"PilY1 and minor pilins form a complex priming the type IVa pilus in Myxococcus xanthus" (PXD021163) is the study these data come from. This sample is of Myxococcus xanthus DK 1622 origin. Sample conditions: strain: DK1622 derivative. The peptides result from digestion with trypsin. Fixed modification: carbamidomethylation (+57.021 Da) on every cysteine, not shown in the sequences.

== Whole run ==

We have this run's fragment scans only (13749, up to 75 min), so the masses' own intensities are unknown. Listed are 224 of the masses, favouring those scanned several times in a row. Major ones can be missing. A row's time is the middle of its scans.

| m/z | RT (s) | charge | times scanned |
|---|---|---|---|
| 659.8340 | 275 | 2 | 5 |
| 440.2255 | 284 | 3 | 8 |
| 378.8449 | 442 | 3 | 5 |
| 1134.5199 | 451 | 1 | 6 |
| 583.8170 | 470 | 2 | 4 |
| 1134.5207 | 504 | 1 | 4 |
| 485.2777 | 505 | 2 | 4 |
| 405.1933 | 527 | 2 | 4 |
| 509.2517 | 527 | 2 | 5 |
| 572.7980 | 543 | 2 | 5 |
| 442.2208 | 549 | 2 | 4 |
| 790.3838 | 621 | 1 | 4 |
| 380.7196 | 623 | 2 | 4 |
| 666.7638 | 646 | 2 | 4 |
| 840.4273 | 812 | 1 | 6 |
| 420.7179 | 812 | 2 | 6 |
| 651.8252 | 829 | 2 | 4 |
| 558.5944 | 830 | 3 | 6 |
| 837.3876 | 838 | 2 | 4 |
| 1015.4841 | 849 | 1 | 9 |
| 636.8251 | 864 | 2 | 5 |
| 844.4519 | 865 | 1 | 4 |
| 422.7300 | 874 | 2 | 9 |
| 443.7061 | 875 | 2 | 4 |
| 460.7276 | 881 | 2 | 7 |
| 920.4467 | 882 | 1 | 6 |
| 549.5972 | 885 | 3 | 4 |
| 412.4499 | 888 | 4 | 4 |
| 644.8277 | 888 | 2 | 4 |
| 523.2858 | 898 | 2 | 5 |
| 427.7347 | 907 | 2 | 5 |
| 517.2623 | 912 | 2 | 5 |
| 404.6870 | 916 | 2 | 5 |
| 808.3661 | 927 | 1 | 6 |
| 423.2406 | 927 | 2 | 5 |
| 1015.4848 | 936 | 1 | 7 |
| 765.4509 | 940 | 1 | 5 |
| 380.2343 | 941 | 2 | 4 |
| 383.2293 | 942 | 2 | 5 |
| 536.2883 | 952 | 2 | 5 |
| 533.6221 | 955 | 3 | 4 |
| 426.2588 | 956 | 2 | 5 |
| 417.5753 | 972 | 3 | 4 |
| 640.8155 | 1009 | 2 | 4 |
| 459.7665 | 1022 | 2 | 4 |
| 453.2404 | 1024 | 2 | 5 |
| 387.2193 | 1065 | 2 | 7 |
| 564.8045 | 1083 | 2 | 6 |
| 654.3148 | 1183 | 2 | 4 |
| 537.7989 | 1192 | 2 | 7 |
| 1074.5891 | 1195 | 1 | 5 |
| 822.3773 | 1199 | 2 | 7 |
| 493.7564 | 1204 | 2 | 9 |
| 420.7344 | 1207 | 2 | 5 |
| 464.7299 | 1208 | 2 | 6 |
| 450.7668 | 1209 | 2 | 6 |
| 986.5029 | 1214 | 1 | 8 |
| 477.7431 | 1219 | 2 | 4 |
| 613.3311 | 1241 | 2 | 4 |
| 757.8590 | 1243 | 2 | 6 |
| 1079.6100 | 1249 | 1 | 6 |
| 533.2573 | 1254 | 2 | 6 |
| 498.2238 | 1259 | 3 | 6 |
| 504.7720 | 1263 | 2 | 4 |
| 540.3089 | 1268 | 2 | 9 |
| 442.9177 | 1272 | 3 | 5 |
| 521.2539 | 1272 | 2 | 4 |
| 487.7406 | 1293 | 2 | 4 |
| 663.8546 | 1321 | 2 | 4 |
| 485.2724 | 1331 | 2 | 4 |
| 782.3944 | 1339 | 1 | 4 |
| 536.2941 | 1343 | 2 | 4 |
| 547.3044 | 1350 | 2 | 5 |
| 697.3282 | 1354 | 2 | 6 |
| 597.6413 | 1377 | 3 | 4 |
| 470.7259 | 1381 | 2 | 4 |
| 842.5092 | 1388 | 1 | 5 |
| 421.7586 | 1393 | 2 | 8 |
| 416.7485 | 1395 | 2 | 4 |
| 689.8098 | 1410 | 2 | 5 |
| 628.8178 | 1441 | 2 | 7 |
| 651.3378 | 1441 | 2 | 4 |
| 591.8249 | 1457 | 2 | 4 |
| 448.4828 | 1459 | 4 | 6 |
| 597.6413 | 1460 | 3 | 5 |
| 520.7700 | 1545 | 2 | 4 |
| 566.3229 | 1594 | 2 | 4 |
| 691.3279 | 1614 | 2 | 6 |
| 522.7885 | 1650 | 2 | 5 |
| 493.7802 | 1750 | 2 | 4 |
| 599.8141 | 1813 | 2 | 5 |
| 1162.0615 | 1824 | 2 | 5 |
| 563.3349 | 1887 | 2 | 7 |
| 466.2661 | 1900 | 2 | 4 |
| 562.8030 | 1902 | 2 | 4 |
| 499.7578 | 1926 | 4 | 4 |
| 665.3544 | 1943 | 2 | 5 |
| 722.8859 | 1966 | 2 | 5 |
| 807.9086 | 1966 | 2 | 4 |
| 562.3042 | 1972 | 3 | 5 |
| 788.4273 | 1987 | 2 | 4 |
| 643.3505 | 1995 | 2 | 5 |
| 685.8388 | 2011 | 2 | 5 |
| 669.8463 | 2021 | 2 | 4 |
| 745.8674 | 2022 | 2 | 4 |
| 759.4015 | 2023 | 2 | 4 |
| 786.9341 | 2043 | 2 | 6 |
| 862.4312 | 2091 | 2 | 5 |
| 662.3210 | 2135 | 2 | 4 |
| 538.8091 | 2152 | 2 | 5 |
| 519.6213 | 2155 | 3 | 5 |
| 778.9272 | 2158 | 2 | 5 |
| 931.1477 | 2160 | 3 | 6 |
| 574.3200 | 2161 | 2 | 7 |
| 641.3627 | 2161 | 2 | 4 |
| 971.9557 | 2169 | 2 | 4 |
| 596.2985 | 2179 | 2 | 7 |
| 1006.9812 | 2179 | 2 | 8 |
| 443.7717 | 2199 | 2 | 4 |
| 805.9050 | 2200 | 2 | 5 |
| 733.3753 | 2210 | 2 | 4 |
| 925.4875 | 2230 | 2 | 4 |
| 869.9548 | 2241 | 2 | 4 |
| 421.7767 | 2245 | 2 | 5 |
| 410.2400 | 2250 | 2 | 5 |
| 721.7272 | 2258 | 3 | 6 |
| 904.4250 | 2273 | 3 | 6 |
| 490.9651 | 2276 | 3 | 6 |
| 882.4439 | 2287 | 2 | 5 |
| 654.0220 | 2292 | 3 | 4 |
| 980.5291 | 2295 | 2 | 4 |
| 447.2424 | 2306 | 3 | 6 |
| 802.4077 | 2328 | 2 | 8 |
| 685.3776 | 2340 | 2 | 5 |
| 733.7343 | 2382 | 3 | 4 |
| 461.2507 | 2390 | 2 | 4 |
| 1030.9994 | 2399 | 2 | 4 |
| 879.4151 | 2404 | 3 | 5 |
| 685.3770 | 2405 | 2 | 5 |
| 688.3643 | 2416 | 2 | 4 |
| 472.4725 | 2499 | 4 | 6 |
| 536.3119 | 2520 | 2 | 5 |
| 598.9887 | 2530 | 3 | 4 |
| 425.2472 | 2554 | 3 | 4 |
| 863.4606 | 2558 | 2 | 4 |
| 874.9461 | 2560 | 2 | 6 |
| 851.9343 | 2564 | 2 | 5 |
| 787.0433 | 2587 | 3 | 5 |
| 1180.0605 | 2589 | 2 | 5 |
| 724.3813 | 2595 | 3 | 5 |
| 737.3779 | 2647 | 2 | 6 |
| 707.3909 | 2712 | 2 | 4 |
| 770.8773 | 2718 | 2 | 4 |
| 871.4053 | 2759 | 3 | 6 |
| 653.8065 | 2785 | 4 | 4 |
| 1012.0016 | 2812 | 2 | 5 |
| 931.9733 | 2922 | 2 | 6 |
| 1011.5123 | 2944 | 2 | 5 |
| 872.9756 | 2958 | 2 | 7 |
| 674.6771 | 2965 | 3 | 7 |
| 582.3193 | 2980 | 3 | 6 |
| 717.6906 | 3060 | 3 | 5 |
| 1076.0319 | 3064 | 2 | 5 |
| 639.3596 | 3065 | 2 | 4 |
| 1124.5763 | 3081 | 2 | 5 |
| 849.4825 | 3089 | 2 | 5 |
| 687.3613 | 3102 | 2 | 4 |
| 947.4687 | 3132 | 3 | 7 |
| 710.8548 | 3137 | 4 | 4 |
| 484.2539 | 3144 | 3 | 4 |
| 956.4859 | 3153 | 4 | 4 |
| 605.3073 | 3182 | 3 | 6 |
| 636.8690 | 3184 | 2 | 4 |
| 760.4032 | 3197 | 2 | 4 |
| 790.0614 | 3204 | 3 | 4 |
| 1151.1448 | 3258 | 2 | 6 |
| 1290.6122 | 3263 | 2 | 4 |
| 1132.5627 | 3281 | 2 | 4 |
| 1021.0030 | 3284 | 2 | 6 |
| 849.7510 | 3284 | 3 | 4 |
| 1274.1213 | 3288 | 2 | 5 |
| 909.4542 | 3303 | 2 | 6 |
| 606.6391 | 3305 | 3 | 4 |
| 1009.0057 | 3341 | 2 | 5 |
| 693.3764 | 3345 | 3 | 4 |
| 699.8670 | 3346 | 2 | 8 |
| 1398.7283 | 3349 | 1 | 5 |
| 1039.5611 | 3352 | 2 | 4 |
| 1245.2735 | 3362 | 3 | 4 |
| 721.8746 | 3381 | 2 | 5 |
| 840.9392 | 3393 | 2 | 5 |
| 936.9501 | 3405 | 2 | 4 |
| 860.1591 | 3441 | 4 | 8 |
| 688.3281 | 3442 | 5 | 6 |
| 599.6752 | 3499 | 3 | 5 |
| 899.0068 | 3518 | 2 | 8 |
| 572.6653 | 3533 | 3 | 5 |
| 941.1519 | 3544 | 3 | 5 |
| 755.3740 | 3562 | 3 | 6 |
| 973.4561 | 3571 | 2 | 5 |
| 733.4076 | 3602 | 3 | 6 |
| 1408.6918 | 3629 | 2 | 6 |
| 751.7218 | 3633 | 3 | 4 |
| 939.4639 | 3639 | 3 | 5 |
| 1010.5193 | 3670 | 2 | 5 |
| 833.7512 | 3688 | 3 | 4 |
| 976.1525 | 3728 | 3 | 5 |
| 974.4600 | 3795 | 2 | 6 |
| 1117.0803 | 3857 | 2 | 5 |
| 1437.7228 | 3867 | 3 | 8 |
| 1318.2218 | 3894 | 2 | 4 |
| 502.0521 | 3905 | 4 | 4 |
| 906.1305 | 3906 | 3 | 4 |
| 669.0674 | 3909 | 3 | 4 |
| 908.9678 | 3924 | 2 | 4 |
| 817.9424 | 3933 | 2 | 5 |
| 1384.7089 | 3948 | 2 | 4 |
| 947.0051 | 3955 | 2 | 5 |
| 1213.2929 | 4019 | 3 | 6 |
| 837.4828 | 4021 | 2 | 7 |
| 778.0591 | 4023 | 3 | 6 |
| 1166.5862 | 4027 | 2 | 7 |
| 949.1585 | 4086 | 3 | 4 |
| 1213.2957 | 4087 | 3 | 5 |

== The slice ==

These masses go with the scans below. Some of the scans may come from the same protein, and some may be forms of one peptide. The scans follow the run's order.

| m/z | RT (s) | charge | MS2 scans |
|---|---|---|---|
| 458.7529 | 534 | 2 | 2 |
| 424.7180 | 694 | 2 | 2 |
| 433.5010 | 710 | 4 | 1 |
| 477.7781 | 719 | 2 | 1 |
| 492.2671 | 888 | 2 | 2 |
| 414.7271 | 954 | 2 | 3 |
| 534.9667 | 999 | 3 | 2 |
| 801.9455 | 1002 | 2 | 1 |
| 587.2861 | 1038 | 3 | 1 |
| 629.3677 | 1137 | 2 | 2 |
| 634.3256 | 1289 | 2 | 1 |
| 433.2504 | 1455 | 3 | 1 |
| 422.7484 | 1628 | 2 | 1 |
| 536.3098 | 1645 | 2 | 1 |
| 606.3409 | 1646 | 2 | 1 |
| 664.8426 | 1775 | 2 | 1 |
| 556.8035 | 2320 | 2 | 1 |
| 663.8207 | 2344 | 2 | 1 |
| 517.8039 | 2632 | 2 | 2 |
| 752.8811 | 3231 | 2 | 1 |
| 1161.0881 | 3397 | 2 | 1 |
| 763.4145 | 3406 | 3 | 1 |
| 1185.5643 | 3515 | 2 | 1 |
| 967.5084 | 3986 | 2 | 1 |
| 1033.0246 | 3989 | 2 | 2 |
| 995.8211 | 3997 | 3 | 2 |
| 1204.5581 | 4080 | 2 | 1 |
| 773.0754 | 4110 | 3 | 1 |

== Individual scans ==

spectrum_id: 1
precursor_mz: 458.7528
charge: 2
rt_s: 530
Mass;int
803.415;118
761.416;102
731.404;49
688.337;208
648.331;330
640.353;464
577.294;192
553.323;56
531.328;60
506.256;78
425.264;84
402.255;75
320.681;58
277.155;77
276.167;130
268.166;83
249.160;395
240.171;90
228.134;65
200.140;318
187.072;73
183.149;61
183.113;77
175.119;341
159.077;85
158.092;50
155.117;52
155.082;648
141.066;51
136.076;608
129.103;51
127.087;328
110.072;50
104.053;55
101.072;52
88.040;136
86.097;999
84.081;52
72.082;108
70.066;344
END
Interpreted peaks: y1 175.119 | y3 425.264 | y4 553.323 | y5 640.353 | y5^2+ 320.681 | y6 803.415 | b2 277.155 | y1-NH3 158.092 | a2 249.160 | immonium L/I 86.097 | immonium Q 101.072 | immonium H 110.072 | immonium Y 136.076
ID: LYSQLHR
Conf.: almost certain
Protein: Type 1 encapsulin shell protein EncA (encA, Q1D6H4)
Probably co-isolated: GPIAATETR [z=2] - b2 155.082 | b3 268.166 | y2 276.167 | y4 506.256 | y5 577.294 | y6 648.331 | y7 761.416

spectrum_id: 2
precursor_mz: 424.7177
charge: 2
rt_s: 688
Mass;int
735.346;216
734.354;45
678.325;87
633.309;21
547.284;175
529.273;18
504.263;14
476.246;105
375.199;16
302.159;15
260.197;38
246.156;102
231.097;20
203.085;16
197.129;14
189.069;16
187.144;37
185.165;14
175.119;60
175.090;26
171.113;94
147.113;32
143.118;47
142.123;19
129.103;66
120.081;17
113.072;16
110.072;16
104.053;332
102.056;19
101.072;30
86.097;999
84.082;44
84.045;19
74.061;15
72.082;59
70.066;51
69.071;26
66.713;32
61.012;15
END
Interpreted peaks: y1 175.119 | y2 246.156 | y3 375.199 | y4 476.246 | y5 547.284 | y6 678.325 | y7 735.346 | b2 171.113 | y5-H2O 529.273 | a2 143.118 | int(MA-CO) 175.090 | int(GM) 189.069 | int(MA) 203.085 | int(TE) 231.097 | immonium T 74.061 | immonium E-H2O 84.045 | immonium L/I 86.097 | immonium E 102.056 | immonium M 104.053
ID: LGMATEAR
Conf.: almost certain
Protein: Peptidase, M3 (Thimet oligopeptidase) family (MXAN_7104, Q1CWK6)

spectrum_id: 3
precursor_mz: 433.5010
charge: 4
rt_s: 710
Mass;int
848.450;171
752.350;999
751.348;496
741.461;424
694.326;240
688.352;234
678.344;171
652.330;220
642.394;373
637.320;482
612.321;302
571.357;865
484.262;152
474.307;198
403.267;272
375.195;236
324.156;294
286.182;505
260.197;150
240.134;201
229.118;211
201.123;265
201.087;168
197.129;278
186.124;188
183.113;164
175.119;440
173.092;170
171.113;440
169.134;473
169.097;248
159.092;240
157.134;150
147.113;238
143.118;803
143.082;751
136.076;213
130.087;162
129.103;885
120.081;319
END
Interpreted peaks: y1 147.113 | y4 403.267 | y5 474.307 | y6 571.357 | y6^2+ 286.182 | y7 642.394 | y8 741.461 | b2 143.082 | y1-H2O 129.103 | y1-NH3 130.087 | a3 186.124 | int(APA) 240.134 | int(PPE) 324.156
ID: AAAEKPPEPVVAPAAGKK
Conf.: highly likely
Protein: Uncharacterized protein (MXAN_7460, Q1CVK8)

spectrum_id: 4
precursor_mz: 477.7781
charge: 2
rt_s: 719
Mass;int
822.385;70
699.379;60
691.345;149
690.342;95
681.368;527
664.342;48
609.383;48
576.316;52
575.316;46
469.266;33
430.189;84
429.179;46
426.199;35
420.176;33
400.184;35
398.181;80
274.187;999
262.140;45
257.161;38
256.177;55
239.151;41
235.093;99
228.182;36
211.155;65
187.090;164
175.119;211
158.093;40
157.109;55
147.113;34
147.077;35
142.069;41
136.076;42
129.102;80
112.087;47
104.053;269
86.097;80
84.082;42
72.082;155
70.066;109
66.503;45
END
Interpreted peaks: y1 175.119 | y2 274.187 | y7 699.379 | b2 256.177 | b7 681.368 | y1-H2O 157.109 | y1-NH3 158.093 | y2-NH3 257.161 | b2-NH3 239.151 | b7-NH3 664.342 | a2 228.182 | precursor-NH3^2+ 469.266 | int(PGVGD) 426.199 | immonium P 70.066 | immonium V 72.082 | immonium R-NH3 112.087
ID: RVPGVGDVR
Conf.: highly likely
Protein: Efflux transporter, HAE1 family, inner membrane component (MXAN_5032, Q1D2D6)

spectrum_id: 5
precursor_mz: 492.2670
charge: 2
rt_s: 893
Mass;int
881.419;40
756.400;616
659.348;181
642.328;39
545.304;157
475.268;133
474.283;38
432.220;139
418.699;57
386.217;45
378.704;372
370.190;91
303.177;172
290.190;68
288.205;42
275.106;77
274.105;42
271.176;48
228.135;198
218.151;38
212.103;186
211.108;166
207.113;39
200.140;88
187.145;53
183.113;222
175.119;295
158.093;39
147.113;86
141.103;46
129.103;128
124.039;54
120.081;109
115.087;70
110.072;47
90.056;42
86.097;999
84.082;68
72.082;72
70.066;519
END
Interpreted peaks: y1 175.119 | y3 303.177 | y4 432.220 | y5 545.304 | y6 659.348 | y7 756.400 | y7^2+ 378.704 | b2 228.135 | y1-NH3 158.093 | y7-NH3^2+ 370.190 | b2-NH3 211.108 | a2 200.140 | int(NP) 212.103 | immonium P 70.066 | immonium L/I 86.097
ID: LNPNLEGAR
Conf.: almost certain
Protein: Terpene synthase (MXAN_6247, Q1CYZ7)

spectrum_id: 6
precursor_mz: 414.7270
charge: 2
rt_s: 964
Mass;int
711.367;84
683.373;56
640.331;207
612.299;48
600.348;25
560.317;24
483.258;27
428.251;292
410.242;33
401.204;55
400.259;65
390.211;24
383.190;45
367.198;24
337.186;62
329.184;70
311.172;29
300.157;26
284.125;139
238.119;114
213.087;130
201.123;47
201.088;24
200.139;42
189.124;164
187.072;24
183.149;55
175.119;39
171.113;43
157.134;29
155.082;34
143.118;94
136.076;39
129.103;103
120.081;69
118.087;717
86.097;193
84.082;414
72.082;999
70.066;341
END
Interpreted peaks: y1 118.087 | y2 189.124 | y4 401.204 | b2 200.139 | b3 329.184 | b4 428.251 | b6 640.331 | b7 711.367 | y2-H2O 171.113 | y4-H2O 383.190 | b3-H2O 311.172 | b4-H2O 410.242 | a4 400.259 | a7 683.373 | int(DA) 187.072 | int(AE) 201.088 | int(PD) 213.087 | int(PDA) 284.125 | int(AEV) 300.157 | immonium P 70.066 | immonium V 72.082 | immonium K-NH3 84.082
ID: KAEVPDAV
Conf.: almost certain
Protein: Cytochrome c oxidase subunit 1 (ctaD, Q1CZF1)

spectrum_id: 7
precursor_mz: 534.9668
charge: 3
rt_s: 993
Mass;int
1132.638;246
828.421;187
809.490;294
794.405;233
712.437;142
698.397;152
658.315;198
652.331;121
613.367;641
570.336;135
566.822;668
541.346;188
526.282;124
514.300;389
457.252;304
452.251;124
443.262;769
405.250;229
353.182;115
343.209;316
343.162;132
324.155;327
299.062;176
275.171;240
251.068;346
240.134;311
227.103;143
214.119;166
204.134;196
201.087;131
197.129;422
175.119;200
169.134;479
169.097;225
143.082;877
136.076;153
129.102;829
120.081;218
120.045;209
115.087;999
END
Relative to scan 3, the neutral mass is about 128.10 Da lighter. Recurring here: scan 3's b2. Moved by the same mass: scan 3's y4 to 275.171 (y3 here), y6 to 443.262 (y5 here), y7 to 514.300 (y6 here), y8 to 613.367 (y7 here).
Interpreted peaks: y2 204.134 | y3 275.171 | y5 443.262 | y6 514.300 | y7 613.367 | y8 712.437 | y9 809.490 | y9^2+ 405.250 | y12 1132.638 | y12^2+ 566.822 | b2 143.082 | b3 214.119 | b4 343.162 | b8 794.405 | y1-H2O 129.102 | a2 115.087 | int(AP) 169.097 | int(PV-CO) 169.134 | int(PV) 197.129 | int(AE) 201.087 | int(PE) 227.103 | int(APA) 240.134 | int(PPE) 324.155 | int(EKPP) 452.251
ID: AAAEKPPEPVVAPAAGK
Conf.: almost certain
Protein: Uncharacterized protein (MXAN_7460, Q1CVK8)

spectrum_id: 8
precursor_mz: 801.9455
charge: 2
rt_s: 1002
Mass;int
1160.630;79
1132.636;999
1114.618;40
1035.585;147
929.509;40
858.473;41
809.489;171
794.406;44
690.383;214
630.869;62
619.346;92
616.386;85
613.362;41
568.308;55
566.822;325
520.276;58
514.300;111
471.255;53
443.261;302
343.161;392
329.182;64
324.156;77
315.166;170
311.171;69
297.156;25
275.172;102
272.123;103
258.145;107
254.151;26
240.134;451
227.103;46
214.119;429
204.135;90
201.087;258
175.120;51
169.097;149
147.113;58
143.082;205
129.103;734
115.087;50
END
The same neutral mass as scan 7, at another charge and at about the same time. Recurring here: scan 7's y2, y3, y5, y6, y7, y9, y12 and y12^2+.
Interpreted peaks: y1 147.113 | y2 204.135 | y3 275.172 | y5 443.261 | y6 514.300 | y7 613.362 | y9 809.489 | y11 1035.585 | y12 1132.636 | y12^2+ 566.822 | y13^2+ 630.869 | b2 143.082 | b3 214.119 | b4 343.161 | b5 471.255 | b6 568.308 | b8 794.406 | b12 1160.630 | y1-H2O 129.103 | y3-NH3 258.145 | y4-NH3 329.182 | y12-H2O 1114.618 | a2 115.087 | a4 315.166 | int(AP) 169.097 | int(AE) 201.087 | int(PE) 227.103 | int(APA) 240.134 | int(AAE) 272.123 | int(PAAG) 297.156 | int(APAA) 311.171 | int(PPE) 324.156 | int(PPEPV) 520.276 | int(PPEPVV) 619.346
ID: AAAEKPPEPVVAPAAGK
Conf.: almost certain
Protein: Uncharacterized protein (MXAN_7460, Q1CVK8)

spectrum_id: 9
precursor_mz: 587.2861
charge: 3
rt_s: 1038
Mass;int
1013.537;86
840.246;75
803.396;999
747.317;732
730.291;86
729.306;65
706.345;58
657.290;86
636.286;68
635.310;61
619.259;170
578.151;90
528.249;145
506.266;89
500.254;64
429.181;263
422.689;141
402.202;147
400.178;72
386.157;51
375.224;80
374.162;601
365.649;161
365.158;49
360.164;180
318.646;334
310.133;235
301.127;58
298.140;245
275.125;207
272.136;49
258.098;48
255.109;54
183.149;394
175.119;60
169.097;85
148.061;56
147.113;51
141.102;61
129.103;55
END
Interpreted peaks: y1 147.113 | y3 375.224 | y4 506.266 | y5 635.310 | y6 706.345 | y7 803.396 | y7^2+ 402.202 | y9 1013.537 | b2 275.125 | b5 619.259 | b5^2+ 310.133 | b6 747.317 | b6^2+ 374.162 | b7^2+ 422.689 | y1-H2O 129.103 | b3-H2O 386.157 | b5-H2O^2+ 301.127 | b6-H2O 729.306 | b6-NH3 730.291 | b6-H2O^2+ 365.158 | b6-NH3^2+ 365.649 | int(PA-CO) 141.102 | int(PA) 169.097 | int(PAE) 298.140 | int(PAEM) 429.181 | int(PAEMV) 528.249 | int(PAEMVE) 657.290
ID: HHETNQPIPAEMVEK
Conf.: almost certain
Protein: Peptidase, M3 (Thimet oligopeptidase) family (MXAN_7104, Q1CWK6)

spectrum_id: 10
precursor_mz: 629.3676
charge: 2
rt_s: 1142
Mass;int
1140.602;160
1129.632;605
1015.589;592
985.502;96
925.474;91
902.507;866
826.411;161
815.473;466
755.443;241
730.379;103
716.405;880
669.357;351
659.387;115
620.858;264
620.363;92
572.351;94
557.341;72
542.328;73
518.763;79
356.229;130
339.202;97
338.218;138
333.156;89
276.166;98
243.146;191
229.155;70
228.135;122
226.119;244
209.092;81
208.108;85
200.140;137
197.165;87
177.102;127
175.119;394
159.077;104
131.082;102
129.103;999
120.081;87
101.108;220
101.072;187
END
Interpreted peaks: y1 175.119 | y5 572.351 | y6 659.387 | y7 716.405 | y8 815.473 | y9 902.507 | y10 1015.589 | y11 1129.632 | b2 243.146 | b3 356.229 | b5 542.328 | b2-NH3 226.119 | b3-H2O 338.218 | b3-NH3 339.202 | b7-NH3 669.357 | a1 101.108 | precursor-H2O^2+ 620.363 | precursor-NH3^2+ 620.858 | int(NL-CO) 200.140 | int(NL) 228.135 | immonium Q 101.072
ID: KNLSVGSGLQVR
Conf.: almost certain
Protein: Outer membrane protein beta-barrel domain-containing protein (MXAN_7407, Q1CVR0)

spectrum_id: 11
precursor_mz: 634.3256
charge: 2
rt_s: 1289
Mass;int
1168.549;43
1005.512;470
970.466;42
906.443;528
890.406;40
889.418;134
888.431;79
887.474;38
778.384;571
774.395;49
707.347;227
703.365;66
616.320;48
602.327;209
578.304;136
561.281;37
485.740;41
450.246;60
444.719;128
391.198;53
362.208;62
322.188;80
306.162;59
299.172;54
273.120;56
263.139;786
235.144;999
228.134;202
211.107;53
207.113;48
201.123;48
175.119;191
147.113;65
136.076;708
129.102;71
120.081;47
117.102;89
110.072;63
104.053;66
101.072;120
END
Interpreted peaks: y1 175.119 | y2 322.188 | y3 450.246 | y4 578.304 | y5 707.347 | y6 778.384 | y7 906.443 | y8 1005.512 | b2 263.139 | b3 362.208 | y4-NH3 561.281 | y7-H2O 888.431 | y7-NH3 889.418 | y7-H2O^2+ 444.719 | a2 235.144 | int(VQ) 228.134 | int(VQA) 299.172 | int(YVQ) 391.198 | immonium Q 101.072 | immonium F 120.081 | immonium Y 136.076
ID: VYVQAEQQFR
Conf.: almost certain
Protein: Efflux transporter, HAE1 family, inner membrane component (MXAN_5032, Q1D2D6)

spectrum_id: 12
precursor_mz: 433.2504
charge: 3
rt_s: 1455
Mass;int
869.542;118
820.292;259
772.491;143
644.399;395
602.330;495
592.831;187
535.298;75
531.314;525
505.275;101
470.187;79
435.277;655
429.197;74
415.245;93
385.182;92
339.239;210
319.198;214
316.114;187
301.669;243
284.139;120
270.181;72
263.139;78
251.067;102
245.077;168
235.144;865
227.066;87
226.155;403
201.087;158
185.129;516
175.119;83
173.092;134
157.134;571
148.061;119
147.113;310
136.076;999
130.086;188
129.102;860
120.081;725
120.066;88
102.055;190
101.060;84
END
Interpreted peaks: y1 147.113 | y5 531.314 | y6 644.399 | y7 772.491 | y8 869.542 | y8^2+ 435.277 | y11^2+ 592.831 | b2 185.129 | b4 429.197 | y1-H2O 129.102 | y1-NH3 130.086 | a2 157.134 | int(AED) 316.114 | int(PKL) 339.239 | immonium E 102.055
ID: LAEDPKLPSSLK
Conf.: almost certain
Protein: TPR domain protein (MXAN_1948, Q1DAY7)

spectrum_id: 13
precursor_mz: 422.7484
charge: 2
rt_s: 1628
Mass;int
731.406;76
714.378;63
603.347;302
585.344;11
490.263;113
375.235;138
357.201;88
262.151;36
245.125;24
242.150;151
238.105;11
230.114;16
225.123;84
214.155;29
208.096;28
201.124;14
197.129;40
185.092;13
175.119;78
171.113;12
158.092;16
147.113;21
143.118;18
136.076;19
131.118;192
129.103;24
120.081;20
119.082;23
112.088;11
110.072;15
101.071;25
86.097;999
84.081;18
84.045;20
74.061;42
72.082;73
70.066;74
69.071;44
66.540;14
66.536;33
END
Interpreted peaks: y1 175.119 | y2 262.151 | y3 375.235 | y4 490.263 | y5 603.347 | y6 731.406 | b2 242.150 | y1-NH3 158.092 | y2-NH3 245.125 | y6-NH3 714.378 | y6-H2O^2+ 357.201 | b2-NH3 225.123 | a2 214.155 | int(LS) 201.124 | immonium Q-NH3 84.045 | immonium L/I 86.097 | immonium Q 101.071 | immonium R-NH3 112.088
ID: IQIDLSR
Conf.: more likely than not
Competing matches: LQLDLSR - less likely
The I/L forms fit the peaks equally well.
Protein: General secretion pathway protein L (MXAN_2504, Q1D9F0)

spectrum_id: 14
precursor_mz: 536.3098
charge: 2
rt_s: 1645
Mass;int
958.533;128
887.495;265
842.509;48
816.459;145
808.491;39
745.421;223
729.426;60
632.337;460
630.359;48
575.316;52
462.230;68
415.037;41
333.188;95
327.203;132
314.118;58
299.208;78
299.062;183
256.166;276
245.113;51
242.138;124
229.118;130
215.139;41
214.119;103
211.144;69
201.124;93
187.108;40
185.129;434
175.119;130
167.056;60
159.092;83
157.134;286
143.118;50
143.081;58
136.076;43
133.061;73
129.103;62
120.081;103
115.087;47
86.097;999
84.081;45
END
Interpreted peaks: y1 175.119 | y3 333.188 | y4 462.230 | y5 575.316 | y6 632.337 | y7 745.421 | y8 816.459 | y9 887.495 | y10 958.533 | b2 185.129 | b3 256.166 | b4 327.203 | a2 157.134 | a4 299.208 | int(AA-CO) 115.087 | int(AA) 143.081 | int(AAA) 214.119 | immonium L/I 86.097
ID: IAAALGIEGTR
Conf.: almost certain
Protein: Glycosyl transferase family 51 domain-containing protein (MXAN_0754, Q1DEA3)

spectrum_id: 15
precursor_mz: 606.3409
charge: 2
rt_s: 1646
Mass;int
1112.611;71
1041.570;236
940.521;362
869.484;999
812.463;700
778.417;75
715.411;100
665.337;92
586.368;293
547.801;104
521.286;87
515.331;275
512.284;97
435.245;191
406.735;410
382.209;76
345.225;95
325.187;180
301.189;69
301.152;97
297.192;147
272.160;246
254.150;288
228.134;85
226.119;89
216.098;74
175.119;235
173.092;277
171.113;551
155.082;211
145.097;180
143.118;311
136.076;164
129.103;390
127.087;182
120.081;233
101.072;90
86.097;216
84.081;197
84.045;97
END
Interpreted peaks: y1 175.119 | y3 345.225 | y5 515.331 | y6 586.368 | y7 715.411 | y8 812.463 | y8^2+ 406.735 | y9 869.484 | y9^2+ 435.245 | y10 940.521 | y11 1041.570 | y11^2+ 521.286 | y12 1112.611 | b2 171.113 | b3 272.160 | y11-H2O^2+ 512.284 | y12-H2O^2+ 547.801 | b3-H2O 254.150 | b4-H2O 325.187 | b5-H2O 382.209 | a2 143.118 | int(GP-CO) 127.087 | int(AT-CO) 145.097 | int(GP) 155.082 | int(AT) 173.092 | int(AGP) 226.119 | int(GLG) 228.134 | int(ATAG) 301.152 | immonium E-H2O 84.045 | immonium L/I 86.097
ID: VATAGPEAGLGLR
Conf.: almost certain
Protein: Outer membrane protein beta-barrel domain-containing protein (MXAN_1413, Q1DCF3)

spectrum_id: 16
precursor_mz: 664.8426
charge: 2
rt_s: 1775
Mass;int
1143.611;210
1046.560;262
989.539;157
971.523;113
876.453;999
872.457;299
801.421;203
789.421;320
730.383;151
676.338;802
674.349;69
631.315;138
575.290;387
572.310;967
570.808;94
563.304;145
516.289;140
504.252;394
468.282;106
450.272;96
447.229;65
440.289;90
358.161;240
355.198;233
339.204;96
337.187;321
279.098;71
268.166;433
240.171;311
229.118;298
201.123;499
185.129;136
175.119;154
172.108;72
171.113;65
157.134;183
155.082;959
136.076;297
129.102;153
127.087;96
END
Interpreted peaks: y1 175.119 | y4 516.289 | y5 631.315 | y6 730.383 | y7 801.421 | y8 872.457 | y9 971.523 | b2 229.118 | b3 358.161 | a2 201.123
ID: DIEVAAVDVQNR
Conf.: almost certain
Protein: Efflux transporter, HAE1 family, inner membrane component (MXAN_5032, Q1D2D6)
Probably co-isolated: LAPGISLTAGSQGR [z=2] - b2 185.129 | b4 339.204 | y4 447.229 | y5 504.252 | y6 575.290 | y7 676.338 | y8 789.421 | y9 876.453 | y10 989.539 | y11 1046.560 | y12 1143.611

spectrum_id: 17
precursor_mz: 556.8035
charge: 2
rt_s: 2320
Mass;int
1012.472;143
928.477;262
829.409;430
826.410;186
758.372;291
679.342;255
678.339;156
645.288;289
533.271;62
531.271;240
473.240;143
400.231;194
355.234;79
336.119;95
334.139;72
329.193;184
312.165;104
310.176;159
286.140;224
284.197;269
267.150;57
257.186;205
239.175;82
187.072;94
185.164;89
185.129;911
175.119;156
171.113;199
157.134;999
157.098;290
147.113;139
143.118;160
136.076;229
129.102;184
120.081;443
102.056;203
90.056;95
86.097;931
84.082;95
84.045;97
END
Interpreted peaks: y1 147.113 | y2 310.176 | y3 473.240 | y5 645.288 | y6 758.372 | y7 829.409 | y8 928.477 | b2 185.129 | b3 284.197 | b4 355.234 | y1-H2O 129.102 | a2 157.134 | int(VA-CO) 143.118 | int(VA) 171.113 | int(GDY) 336.119 | immonium K-NH3 84.082 | immonium L/I 86.097 | immonium Y 136.076
ID: ALVALGDYYK
Conf.: almost certain
Protein: TPR domain protein (MXAN_1948, Q1DAY7)
Probably co-isolated: VGEFFMAPGR [z=2] - b2 157.098 | y1 175.119 | b3 286.140 | y3 329.193 | y4 400.231 | y5 531.271 | y6 678.339

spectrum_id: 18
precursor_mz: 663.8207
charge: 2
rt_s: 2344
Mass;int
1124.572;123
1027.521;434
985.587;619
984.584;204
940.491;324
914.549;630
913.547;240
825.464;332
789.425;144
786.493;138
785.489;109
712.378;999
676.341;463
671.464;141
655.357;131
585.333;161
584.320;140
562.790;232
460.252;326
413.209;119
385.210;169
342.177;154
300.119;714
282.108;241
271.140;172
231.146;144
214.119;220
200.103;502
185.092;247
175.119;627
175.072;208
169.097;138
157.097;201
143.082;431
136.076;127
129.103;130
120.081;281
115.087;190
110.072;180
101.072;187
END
Interpreted peaks: y1 175.119 | y4 584.320 | y5 655.357 | y6 712.378 | y7 825.464 | y8 940.491 | y9 1027.521 | y10 1124.572 | y10^2+ 562.790 | b3 300.119 | b3-H2O 282.108 | a2 175.072 | int(SP-CO) 157.097 | int(SP) 185.092 | immonium F 120.081 | immonium Y 136.076
ID: DSPSDIGAFYVR
Conf.: almost certain
Protein: Efflux transporter, HAE1 family, inner membrane component (MXAN_5032, Q1D2D6)
Probably co-isolated: AAAQAGADVIAVIR [z=2] - b2 143.082 | b3 214.119 | b4 342.177 | y7 785.489 | y9 913.547 | y10 984.584

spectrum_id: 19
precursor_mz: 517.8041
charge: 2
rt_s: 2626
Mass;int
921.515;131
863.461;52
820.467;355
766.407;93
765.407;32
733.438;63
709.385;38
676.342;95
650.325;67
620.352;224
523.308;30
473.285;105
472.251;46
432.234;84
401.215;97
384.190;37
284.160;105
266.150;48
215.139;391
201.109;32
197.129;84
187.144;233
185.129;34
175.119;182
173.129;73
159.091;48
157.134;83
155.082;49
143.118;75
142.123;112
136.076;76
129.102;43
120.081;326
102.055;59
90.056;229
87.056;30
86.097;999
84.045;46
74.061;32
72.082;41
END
Interpreted peaks: y1 175.119 | y4 473.285 | y5 620.352 | y6 733.438 | y7 820.467 | y8 921.515 | b2 215.139 | b2-H2O 197.129 | b3-H2O 284.160 | a2 187.144 | immonium T 74.061 | immonium L/I 86.097 | immonium N 87.056 | immonium F 120.081
ID: ITSLFANLR
Conf.: almost certain
Protein: Terpene synthase (MXAN_6247, Q1CYZ7)

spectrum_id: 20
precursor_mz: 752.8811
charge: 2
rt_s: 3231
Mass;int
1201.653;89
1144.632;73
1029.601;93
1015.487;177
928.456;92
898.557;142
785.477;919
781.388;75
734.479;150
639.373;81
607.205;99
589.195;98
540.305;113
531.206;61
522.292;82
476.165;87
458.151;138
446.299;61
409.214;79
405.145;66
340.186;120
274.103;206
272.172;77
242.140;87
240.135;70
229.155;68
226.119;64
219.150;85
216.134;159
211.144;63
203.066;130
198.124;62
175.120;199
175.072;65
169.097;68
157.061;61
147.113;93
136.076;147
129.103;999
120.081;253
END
Interpreted peaks: y1 147.113 | y4 446.299 | y7 785.477 | y8 898.557 | y9 1029.601 | y10 1144.632 | y11 1201.653 | b2 203.066 | b5 476.165 | b6 607.205 | y1-H2O 129.103 | y2-NH3 229.155 | b5-H2O 458.151 | b6-H2O 589.195 | a2 175.072 | int(DTG) 274.103 | int(PLE) 340.186 | int(TGDM) 405.145 | int(PLESL) 540.305 | int(PLESLV) 639.373
ID: SDTGDMIPLESLVK
Conf.: almost certain
Protein: Efflux transporter, HAE1 family, inner membrane component (MXAN_5032, Q1D2D6)

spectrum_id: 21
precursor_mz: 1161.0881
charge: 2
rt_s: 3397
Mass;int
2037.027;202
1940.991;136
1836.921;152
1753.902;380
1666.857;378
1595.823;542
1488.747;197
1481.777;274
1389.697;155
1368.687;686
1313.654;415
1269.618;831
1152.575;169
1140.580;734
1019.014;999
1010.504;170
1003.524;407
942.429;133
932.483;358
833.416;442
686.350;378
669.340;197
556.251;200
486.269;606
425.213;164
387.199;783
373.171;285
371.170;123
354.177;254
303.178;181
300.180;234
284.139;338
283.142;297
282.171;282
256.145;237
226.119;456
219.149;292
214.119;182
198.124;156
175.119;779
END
Interpreted peaks: y1 175.119 | y3 387.199 | y4 486.269 | y6 686.350 | y7 833.416 | y8 932.483 | y9 1003.524 | y10 1140.580 | y11 1269.618 | y12 1368.687 | y13 1481.777 | y14 1595.823 | y15 1666.857 | y16 1753.902 | y18 2037.027 | y18^2+ 1019.014 | b3 214.119 | b14 1389.697 | b15 1488.747 | y18-NH3^2+ 1010.504 | precursor-NH3^2+ 1152.575 | int(GAP) 226.119 | int(PW-CO) 256.145 | int(GGAP) 283.142 | int(PW) 284.139 | int(PWS) 371.170 | int(PWSAN) 556.251 | int(PWSANL) 669.340
ID: VGGAPWSANLVEHAVFAEVPDR
Conf.: almost certain
Protein: Terpene synthase (MXAN_6247, Q1CYZ7)

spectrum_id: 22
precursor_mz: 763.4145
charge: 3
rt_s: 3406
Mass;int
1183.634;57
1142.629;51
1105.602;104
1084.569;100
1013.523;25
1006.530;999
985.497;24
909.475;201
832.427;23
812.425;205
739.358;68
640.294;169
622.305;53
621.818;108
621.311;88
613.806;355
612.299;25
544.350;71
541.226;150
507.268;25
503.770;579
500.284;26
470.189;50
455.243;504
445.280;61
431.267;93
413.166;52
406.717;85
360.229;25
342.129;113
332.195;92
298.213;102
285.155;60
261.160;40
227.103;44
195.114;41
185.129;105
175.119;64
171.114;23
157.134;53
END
Interpreted peaks: y1 175.119 | y4 500.284 | y7 812.425 | y7^2+ 406.717 | y8 909.475 | y8^2+ 455.243 | y9 1006.530 | y9^2+ 503.770 | y10 1105.602 | b2 185.129 | b3 298.213 | b4 445.280 | b5 544.350 | b10 1013.523 | b11 1084.569 | b12 1183.634 | a2 157.134 | int(AV) 171.114 | int(PP) 195.114 | int(PE) 227.103 | int(LF) 261.160 | int(ALF) 332.195 | int(PED) 342.129 | int(LFV) 360.229 | int(PEDA) 413.166 | int(ALFV) 431.267 | int(PEDAG) 470.189 | int(PEDAGA) 541.226
ID: LALFVPEDAGAVVPPPTNPVER
Conf.: almost certain
Protein: Terpene synthase (MXAN_6247, Q1CYZ7)

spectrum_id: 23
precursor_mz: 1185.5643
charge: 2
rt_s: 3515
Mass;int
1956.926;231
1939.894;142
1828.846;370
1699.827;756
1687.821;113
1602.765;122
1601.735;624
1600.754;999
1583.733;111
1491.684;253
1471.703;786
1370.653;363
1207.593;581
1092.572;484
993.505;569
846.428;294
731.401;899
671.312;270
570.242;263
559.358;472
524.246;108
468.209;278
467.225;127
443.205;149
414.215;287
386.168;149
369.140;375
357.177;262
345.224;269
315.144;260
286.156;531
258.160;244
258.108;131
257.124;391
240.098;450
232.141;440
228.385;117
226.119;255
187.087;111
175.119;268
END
Interpreted peaks: y1 175.119 | y2 232.141 | y3 345.224 | y5 559.358 | y7 731.401 | y8 846.428 | y9 993.505 | y10 1092.572 | y11 1207.593 | y12 1370.653 | y13 1471.703 | y14 1600.754 | y15 1699.827 | y16 1828.846 | y17 1956.926 | b2 286.156 | b3 414.215 | b5 671.312 | y14-NH3 1583.733 | y17-NH3 1939.894 | a2 258.160 | int(QE-H2O) 240.098 | int(QQ) 257.124 | int(QE) 258.108 | int(WQ) 315.144 | int(QEV) 357.177 | int(QQE) 386.168 | int(WQQ) 443.205
ID: VWQQEVETYDVFDGDTLLGR
Conf.: almost certain
Protein: Peptidase, M3 (Thimet oligopeptidase) family (MXAN_7104, Q1CWK6)

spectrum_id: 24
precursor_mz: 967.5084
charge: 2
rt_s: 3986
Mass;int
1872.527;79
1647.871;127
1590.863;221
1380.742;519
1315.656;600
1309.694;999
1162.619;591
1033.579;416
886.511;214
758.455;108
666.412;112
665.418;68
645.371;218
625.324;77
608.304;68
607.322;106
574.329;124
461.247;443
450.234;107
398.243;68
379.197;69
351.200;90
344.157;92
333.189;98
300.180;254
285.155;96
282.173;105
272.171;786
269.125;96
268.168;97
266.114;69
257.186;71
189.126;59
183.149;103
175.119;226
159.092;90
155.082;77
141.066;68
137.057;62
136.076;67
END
Interpreted peaks: y1 175.119 | y3 333.189 | y5 461.247 | y6 574.329 | y7 645.371 | y8 758.455 | y9 886.511 | y10 1033.579 | y11 1162.619 | y12 1309.694 | y13 1380.742 | y15 1590.863 | y16 1647.871 | b4 344.157 | b7 625.324 | b2-H2O 141.066 | b3-H2O 269.125 | b7-H2O 607.322 | b7-NH3 608.304 | int(GP) 155.082 | int(GPL) 268.168
ID: GTQGPLAFEFQLALGAASR
Conf.: almost certain
Protein: TPR domain protein (MXAN_1948, Q1DAY7)

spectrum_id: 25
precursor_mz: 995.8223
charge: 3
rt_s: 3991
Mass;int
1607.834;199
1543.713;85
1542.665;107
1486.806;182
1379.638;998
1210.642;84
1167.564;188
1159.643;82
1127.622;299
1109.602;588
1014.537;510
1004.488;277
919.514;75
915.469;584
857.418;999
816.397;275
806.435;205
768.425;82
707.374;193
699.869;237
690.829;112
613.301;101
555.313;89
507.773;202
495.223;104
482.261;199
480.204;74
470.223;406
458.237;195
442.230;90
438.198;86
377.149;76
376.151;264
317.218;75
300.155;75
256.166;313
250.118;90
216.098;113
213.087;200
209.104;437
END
Interpreted peaks: y4 482.261 | y5 613.301 | y7 857.418 | y8 1004.488 | y9 1167.564 | y11 1379.638 | b2 209.104 | b9 816.397 | b10 915.469 | b10^2+ 458.237 | b11 1014.537 | b11^2+ 507.773 | b12 1127.622 | b12-H2O 1109.602 | b12-H2O^2+ 555.313 | int(PD) 213.087 | int(TN) 216.098 | int(YPD) 376.151 | int(PPGAD) 438.198 | int(PPGADG) 495.223
ID: AHPPGADGLVVITTNYPDYFPFMTYAK
Conf.: highly likely
Protein: Peptidase, M3 (Thimet oligopeptidase) family (MXAN_7104, Q1CWK6)

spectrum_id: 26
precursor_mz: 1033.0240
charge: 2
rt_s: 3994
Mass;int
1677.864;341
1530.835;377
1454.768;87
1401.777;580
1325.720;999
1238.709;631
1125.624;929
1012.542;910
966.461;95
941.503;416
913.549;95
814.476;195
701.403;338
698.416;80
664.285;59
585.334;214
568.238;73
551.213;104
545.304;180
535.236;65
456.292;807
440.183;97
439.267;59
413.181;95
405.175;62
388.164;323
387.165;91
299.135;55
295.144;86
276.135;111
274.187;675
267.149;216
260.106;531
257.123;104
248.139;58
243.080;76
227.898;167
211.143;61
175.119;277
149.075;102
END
Interpreted peaks: y1 175.119 | y4 456.292 | y5 585.334 | y6 698.416 | y8 941.503 | y9 1012.542 | y10 1125.624 | y11 1238.709 | y12 1401.777 | y13 1530.835 | y14 1677.864 | b2 260.106 | b3 388.164 | b4 535.236 | b5 664.285 | y4-NH3 439.267 | b2-NH3 243.080 | int(PL) 211.143 | int(QF-CO) 248.139 | int(QQ) 257.123 | int(QF) 276.135 | int(QFE-H2O) 387.165 | int(QFE) 405.175 | int(FEY) 440.183 | int(QFEY) 568.238
ID: MQQFEYIIANELEPLAR
Conf.: almost certain
Protein: Terpene synthase (MXAN_6247, Q1CYZ7)

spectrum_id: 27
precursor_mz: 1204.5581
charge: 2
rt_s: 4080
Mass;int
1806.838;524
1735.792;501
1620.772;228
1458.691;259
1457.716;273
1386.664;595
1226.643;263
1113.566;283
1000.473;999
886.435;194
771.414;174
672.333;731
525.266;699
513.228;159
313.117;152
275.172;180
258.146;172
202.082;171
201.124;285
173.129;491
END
Interpreted peaks: y2 275.172 | y4 525.266 | y5 672.333 | y6 771.414 | y7 886.435 | y8 1000.473 | y9 1113.566 | y10 1226.643 | y11 1386.664 | y12 1457.716 | y13 1620.772 | y14 1735.792 | y15 1806.838 | b2 201.124 | y2-NH3 258.146 | b5-H2O 513.228 | a2 173.129 | int(NS) 202.082
ID: SLENSAADYACLINDVFSYQK
Conf.: almost certain
Protein: Terpene synthase (MXAN_6247, Q1CYZ7)

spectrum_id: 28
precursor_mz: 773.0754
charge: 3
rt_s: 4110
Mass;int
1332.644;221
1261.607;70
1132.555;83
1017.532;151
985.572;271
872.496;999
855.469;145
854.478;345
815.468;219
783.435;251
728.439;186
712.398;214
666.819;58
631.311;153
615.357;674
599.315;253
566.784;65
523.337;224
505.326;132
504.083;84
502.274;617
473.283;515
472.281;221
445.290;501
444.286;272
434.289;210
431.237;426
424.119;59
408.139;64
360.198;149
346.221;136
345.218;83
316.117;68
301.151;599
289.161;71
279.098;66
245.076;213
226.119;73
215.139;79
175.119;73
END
Interpreted peaks: y1 175.119 | y2 289.161 | y3 360.198 | y4 431.237 | y5 502.274 | y6 615.357 | y7 728.439 | y8 815.468 | y9 872.496 | y10 985.572 | b3 301.151 | b6 599.315 | b7 712.398 | b8 783.435 | b9 854.478 | b10 1017.532 | b11 1132.555 | b11^2+ 566.784 | b12 1261.607 | b12^2+ 631.311 | b13 1332.644 | b13^2+ 666.819 | y9-NH3 855.469 | b2-H2O 226.119 | int(DE) 245.076 | int(YD) 279.098 | int(YDE) 408.139
ID: KDGQAVLAAYDEALGSLLAAANR
Conf.: almost certain
Protein: Peptidase, M3 (Thimet oligopeptidase) family (MXAN_7104, Q1CWK6)

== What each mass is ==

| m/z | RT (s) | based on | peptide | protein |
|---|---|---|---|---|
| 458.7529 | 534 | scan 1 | LYSQLHR | encA |
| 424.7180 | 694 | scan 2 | LGMATEAR | Peptidase, M3 (Thimet oligopeptidase) family (Q1CWK6) |
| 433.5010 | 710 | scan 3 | AAAEKPPEPVVAPAAGKK | Uncharacterized protein (Q1CVK8) |
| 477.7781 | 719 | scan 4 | RVPGVGDVR | Efflux transporter, HAE1 family, inner membrane component (Q1D2D6) |
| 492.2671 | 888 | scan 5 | LNPNLEGAR | Terpene synthase (Q1CYZ7) |
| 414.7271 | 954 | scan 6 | KAEVPDAV | ctaD |
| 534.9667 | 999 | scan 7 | AAAEKPPEPVVAPAAGK | Uncharacterized protein (Q1CVK8) |
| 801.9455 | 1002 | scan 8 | AAAEKPPEPVVAPAAGK | Uncharacterized protein (Q1CVK8) |
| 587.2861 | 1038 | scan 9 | HHETNQPIPAEMVEK | Peptidase, M3 (Thimet oligopeptidase) family (Q1CWK6) |
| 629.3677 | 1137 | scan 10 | KNLSVGSGLQVR | Outer membrane protein beta-barrel domain-containing protein (Q1CVR0) |
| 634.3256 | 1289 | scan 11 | VYVQAEQQFR | Efflux transporter, HAE1 family, inner membrane component (Q1D2D6) |
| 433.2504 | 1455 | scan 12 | LAEDPKLPSSLK | TPR domain protein (Q1DAY7) |
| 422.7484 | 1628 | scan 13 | IQIDLSR (I or L uncertain) | General secretion pathway protein L (Q1D9F0) |
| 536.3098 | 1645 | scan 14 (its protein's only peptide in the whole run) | IAAALGIEGTR | Glycosyl transferase family 51 domain-containing protein (Q1DEA3) (rests on one peptide) |
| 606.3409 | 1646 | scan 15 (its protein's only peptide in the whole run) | VATAGPEAGLGLR | Outer membrane protein beta-barrel domain-containing protein (Q1DCF3) (rests on one peptide) |
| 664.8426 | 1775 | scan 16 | DIEVAAVDVQNR | Efflux transporter, HAE1 family, inner membrane component (Q1D2D6) |
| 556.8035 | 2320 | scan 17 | ALVALGDYYK | TPR domain protein (Q1DAY7) |
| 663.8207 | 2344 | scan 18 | DSPSDIGAFYVR | Efflux transporter, HAE1 family, inner membrane component (Q1D2D6) |
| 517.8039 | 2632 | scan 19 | ITSLFANLR | Terpene synthase (Q1CYZ7) |
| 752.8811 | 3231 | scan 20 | SDTGDMIPLESLVK | Efflux transporter, HAE1 family, inner membrane component (Q1D2D6) |
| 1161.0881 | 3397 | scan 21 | VGGAPWSANLVEHAVFAEVPDR | Terpene synthase (Q1CYZ7) |
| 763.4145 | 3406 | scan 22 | LALFVPEDAGAVVPPPTNPVER | Terpene synthase (Q1CYZ7) |
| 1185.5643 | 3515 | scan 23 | VWQQEVETYDVFDGDTLLGR | Peptidase, M3 (Thimet oligopeptidase) family (Q1CWK6) |
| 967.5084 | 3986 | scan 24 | GTQGPLAFEFQLALGAASR | TPR domain protein (Q1DAY7) |
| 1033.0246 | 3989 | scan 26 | MQQFEYIIANELEPLAR | Terpene synthase (Q1CYZ7) |
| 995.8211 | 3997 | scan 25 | AHPPGADGLVVITTNYPDYFPFMTYAK | Peptidase, M3 (Thimet oligopeptidase) family (Q1CWK6) |
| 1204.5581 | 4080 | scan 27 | SLENSAADYACLINDVFSYQK | Terpene synthase (Q1CYZ7) |
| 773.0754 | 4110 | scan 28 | KDGQAVLAAYDEALGSLLAAANR | Peptidase, M3 (Thimet oligopeptidase) family (Q1CWK6) |

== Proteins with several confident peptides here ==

- Scans 2, 9, 23, 25 and 28: 5 peptides of Peptidase, M3 (Thimet oligopeptidase) family (MXAN_7104, Q1CWK6). These scans cover residues 42-64, 185-211, 277-284, 363-382 and 489-503 of its 644 residues.
- Scans 3, 7 and 8: 2 peptides of Uncharacterized protein (MXAN_7460, Q1CVK8). These scans cover residues 82-99 of its 102 residues.
- Scans 4, 11, 16, 18 and 20: 5 peptides of Efflux transporter, HAE1 family, inner membrane component (MXAN_5032, Q1D2D6). These scans cover residues 100-111, 169-177 and 766-801 of its 1048 residues.
- Scans 5, 19, 21, 22, 26 and 27: 6 peptides of Terpene synthase (MXAN_6247, Q1CYZ7). These scans cover residues 23-31, 197-218, 497-518, 605-625, 663-679 and 744-752 of its 755 residues.
- Scans 12, 17 and 24: 3 peptides of TPR domain protein (MXAN_1948, Q1DAY7). These scans cover residues 830-839, 889-900 and 927-945 of its 1426 residues.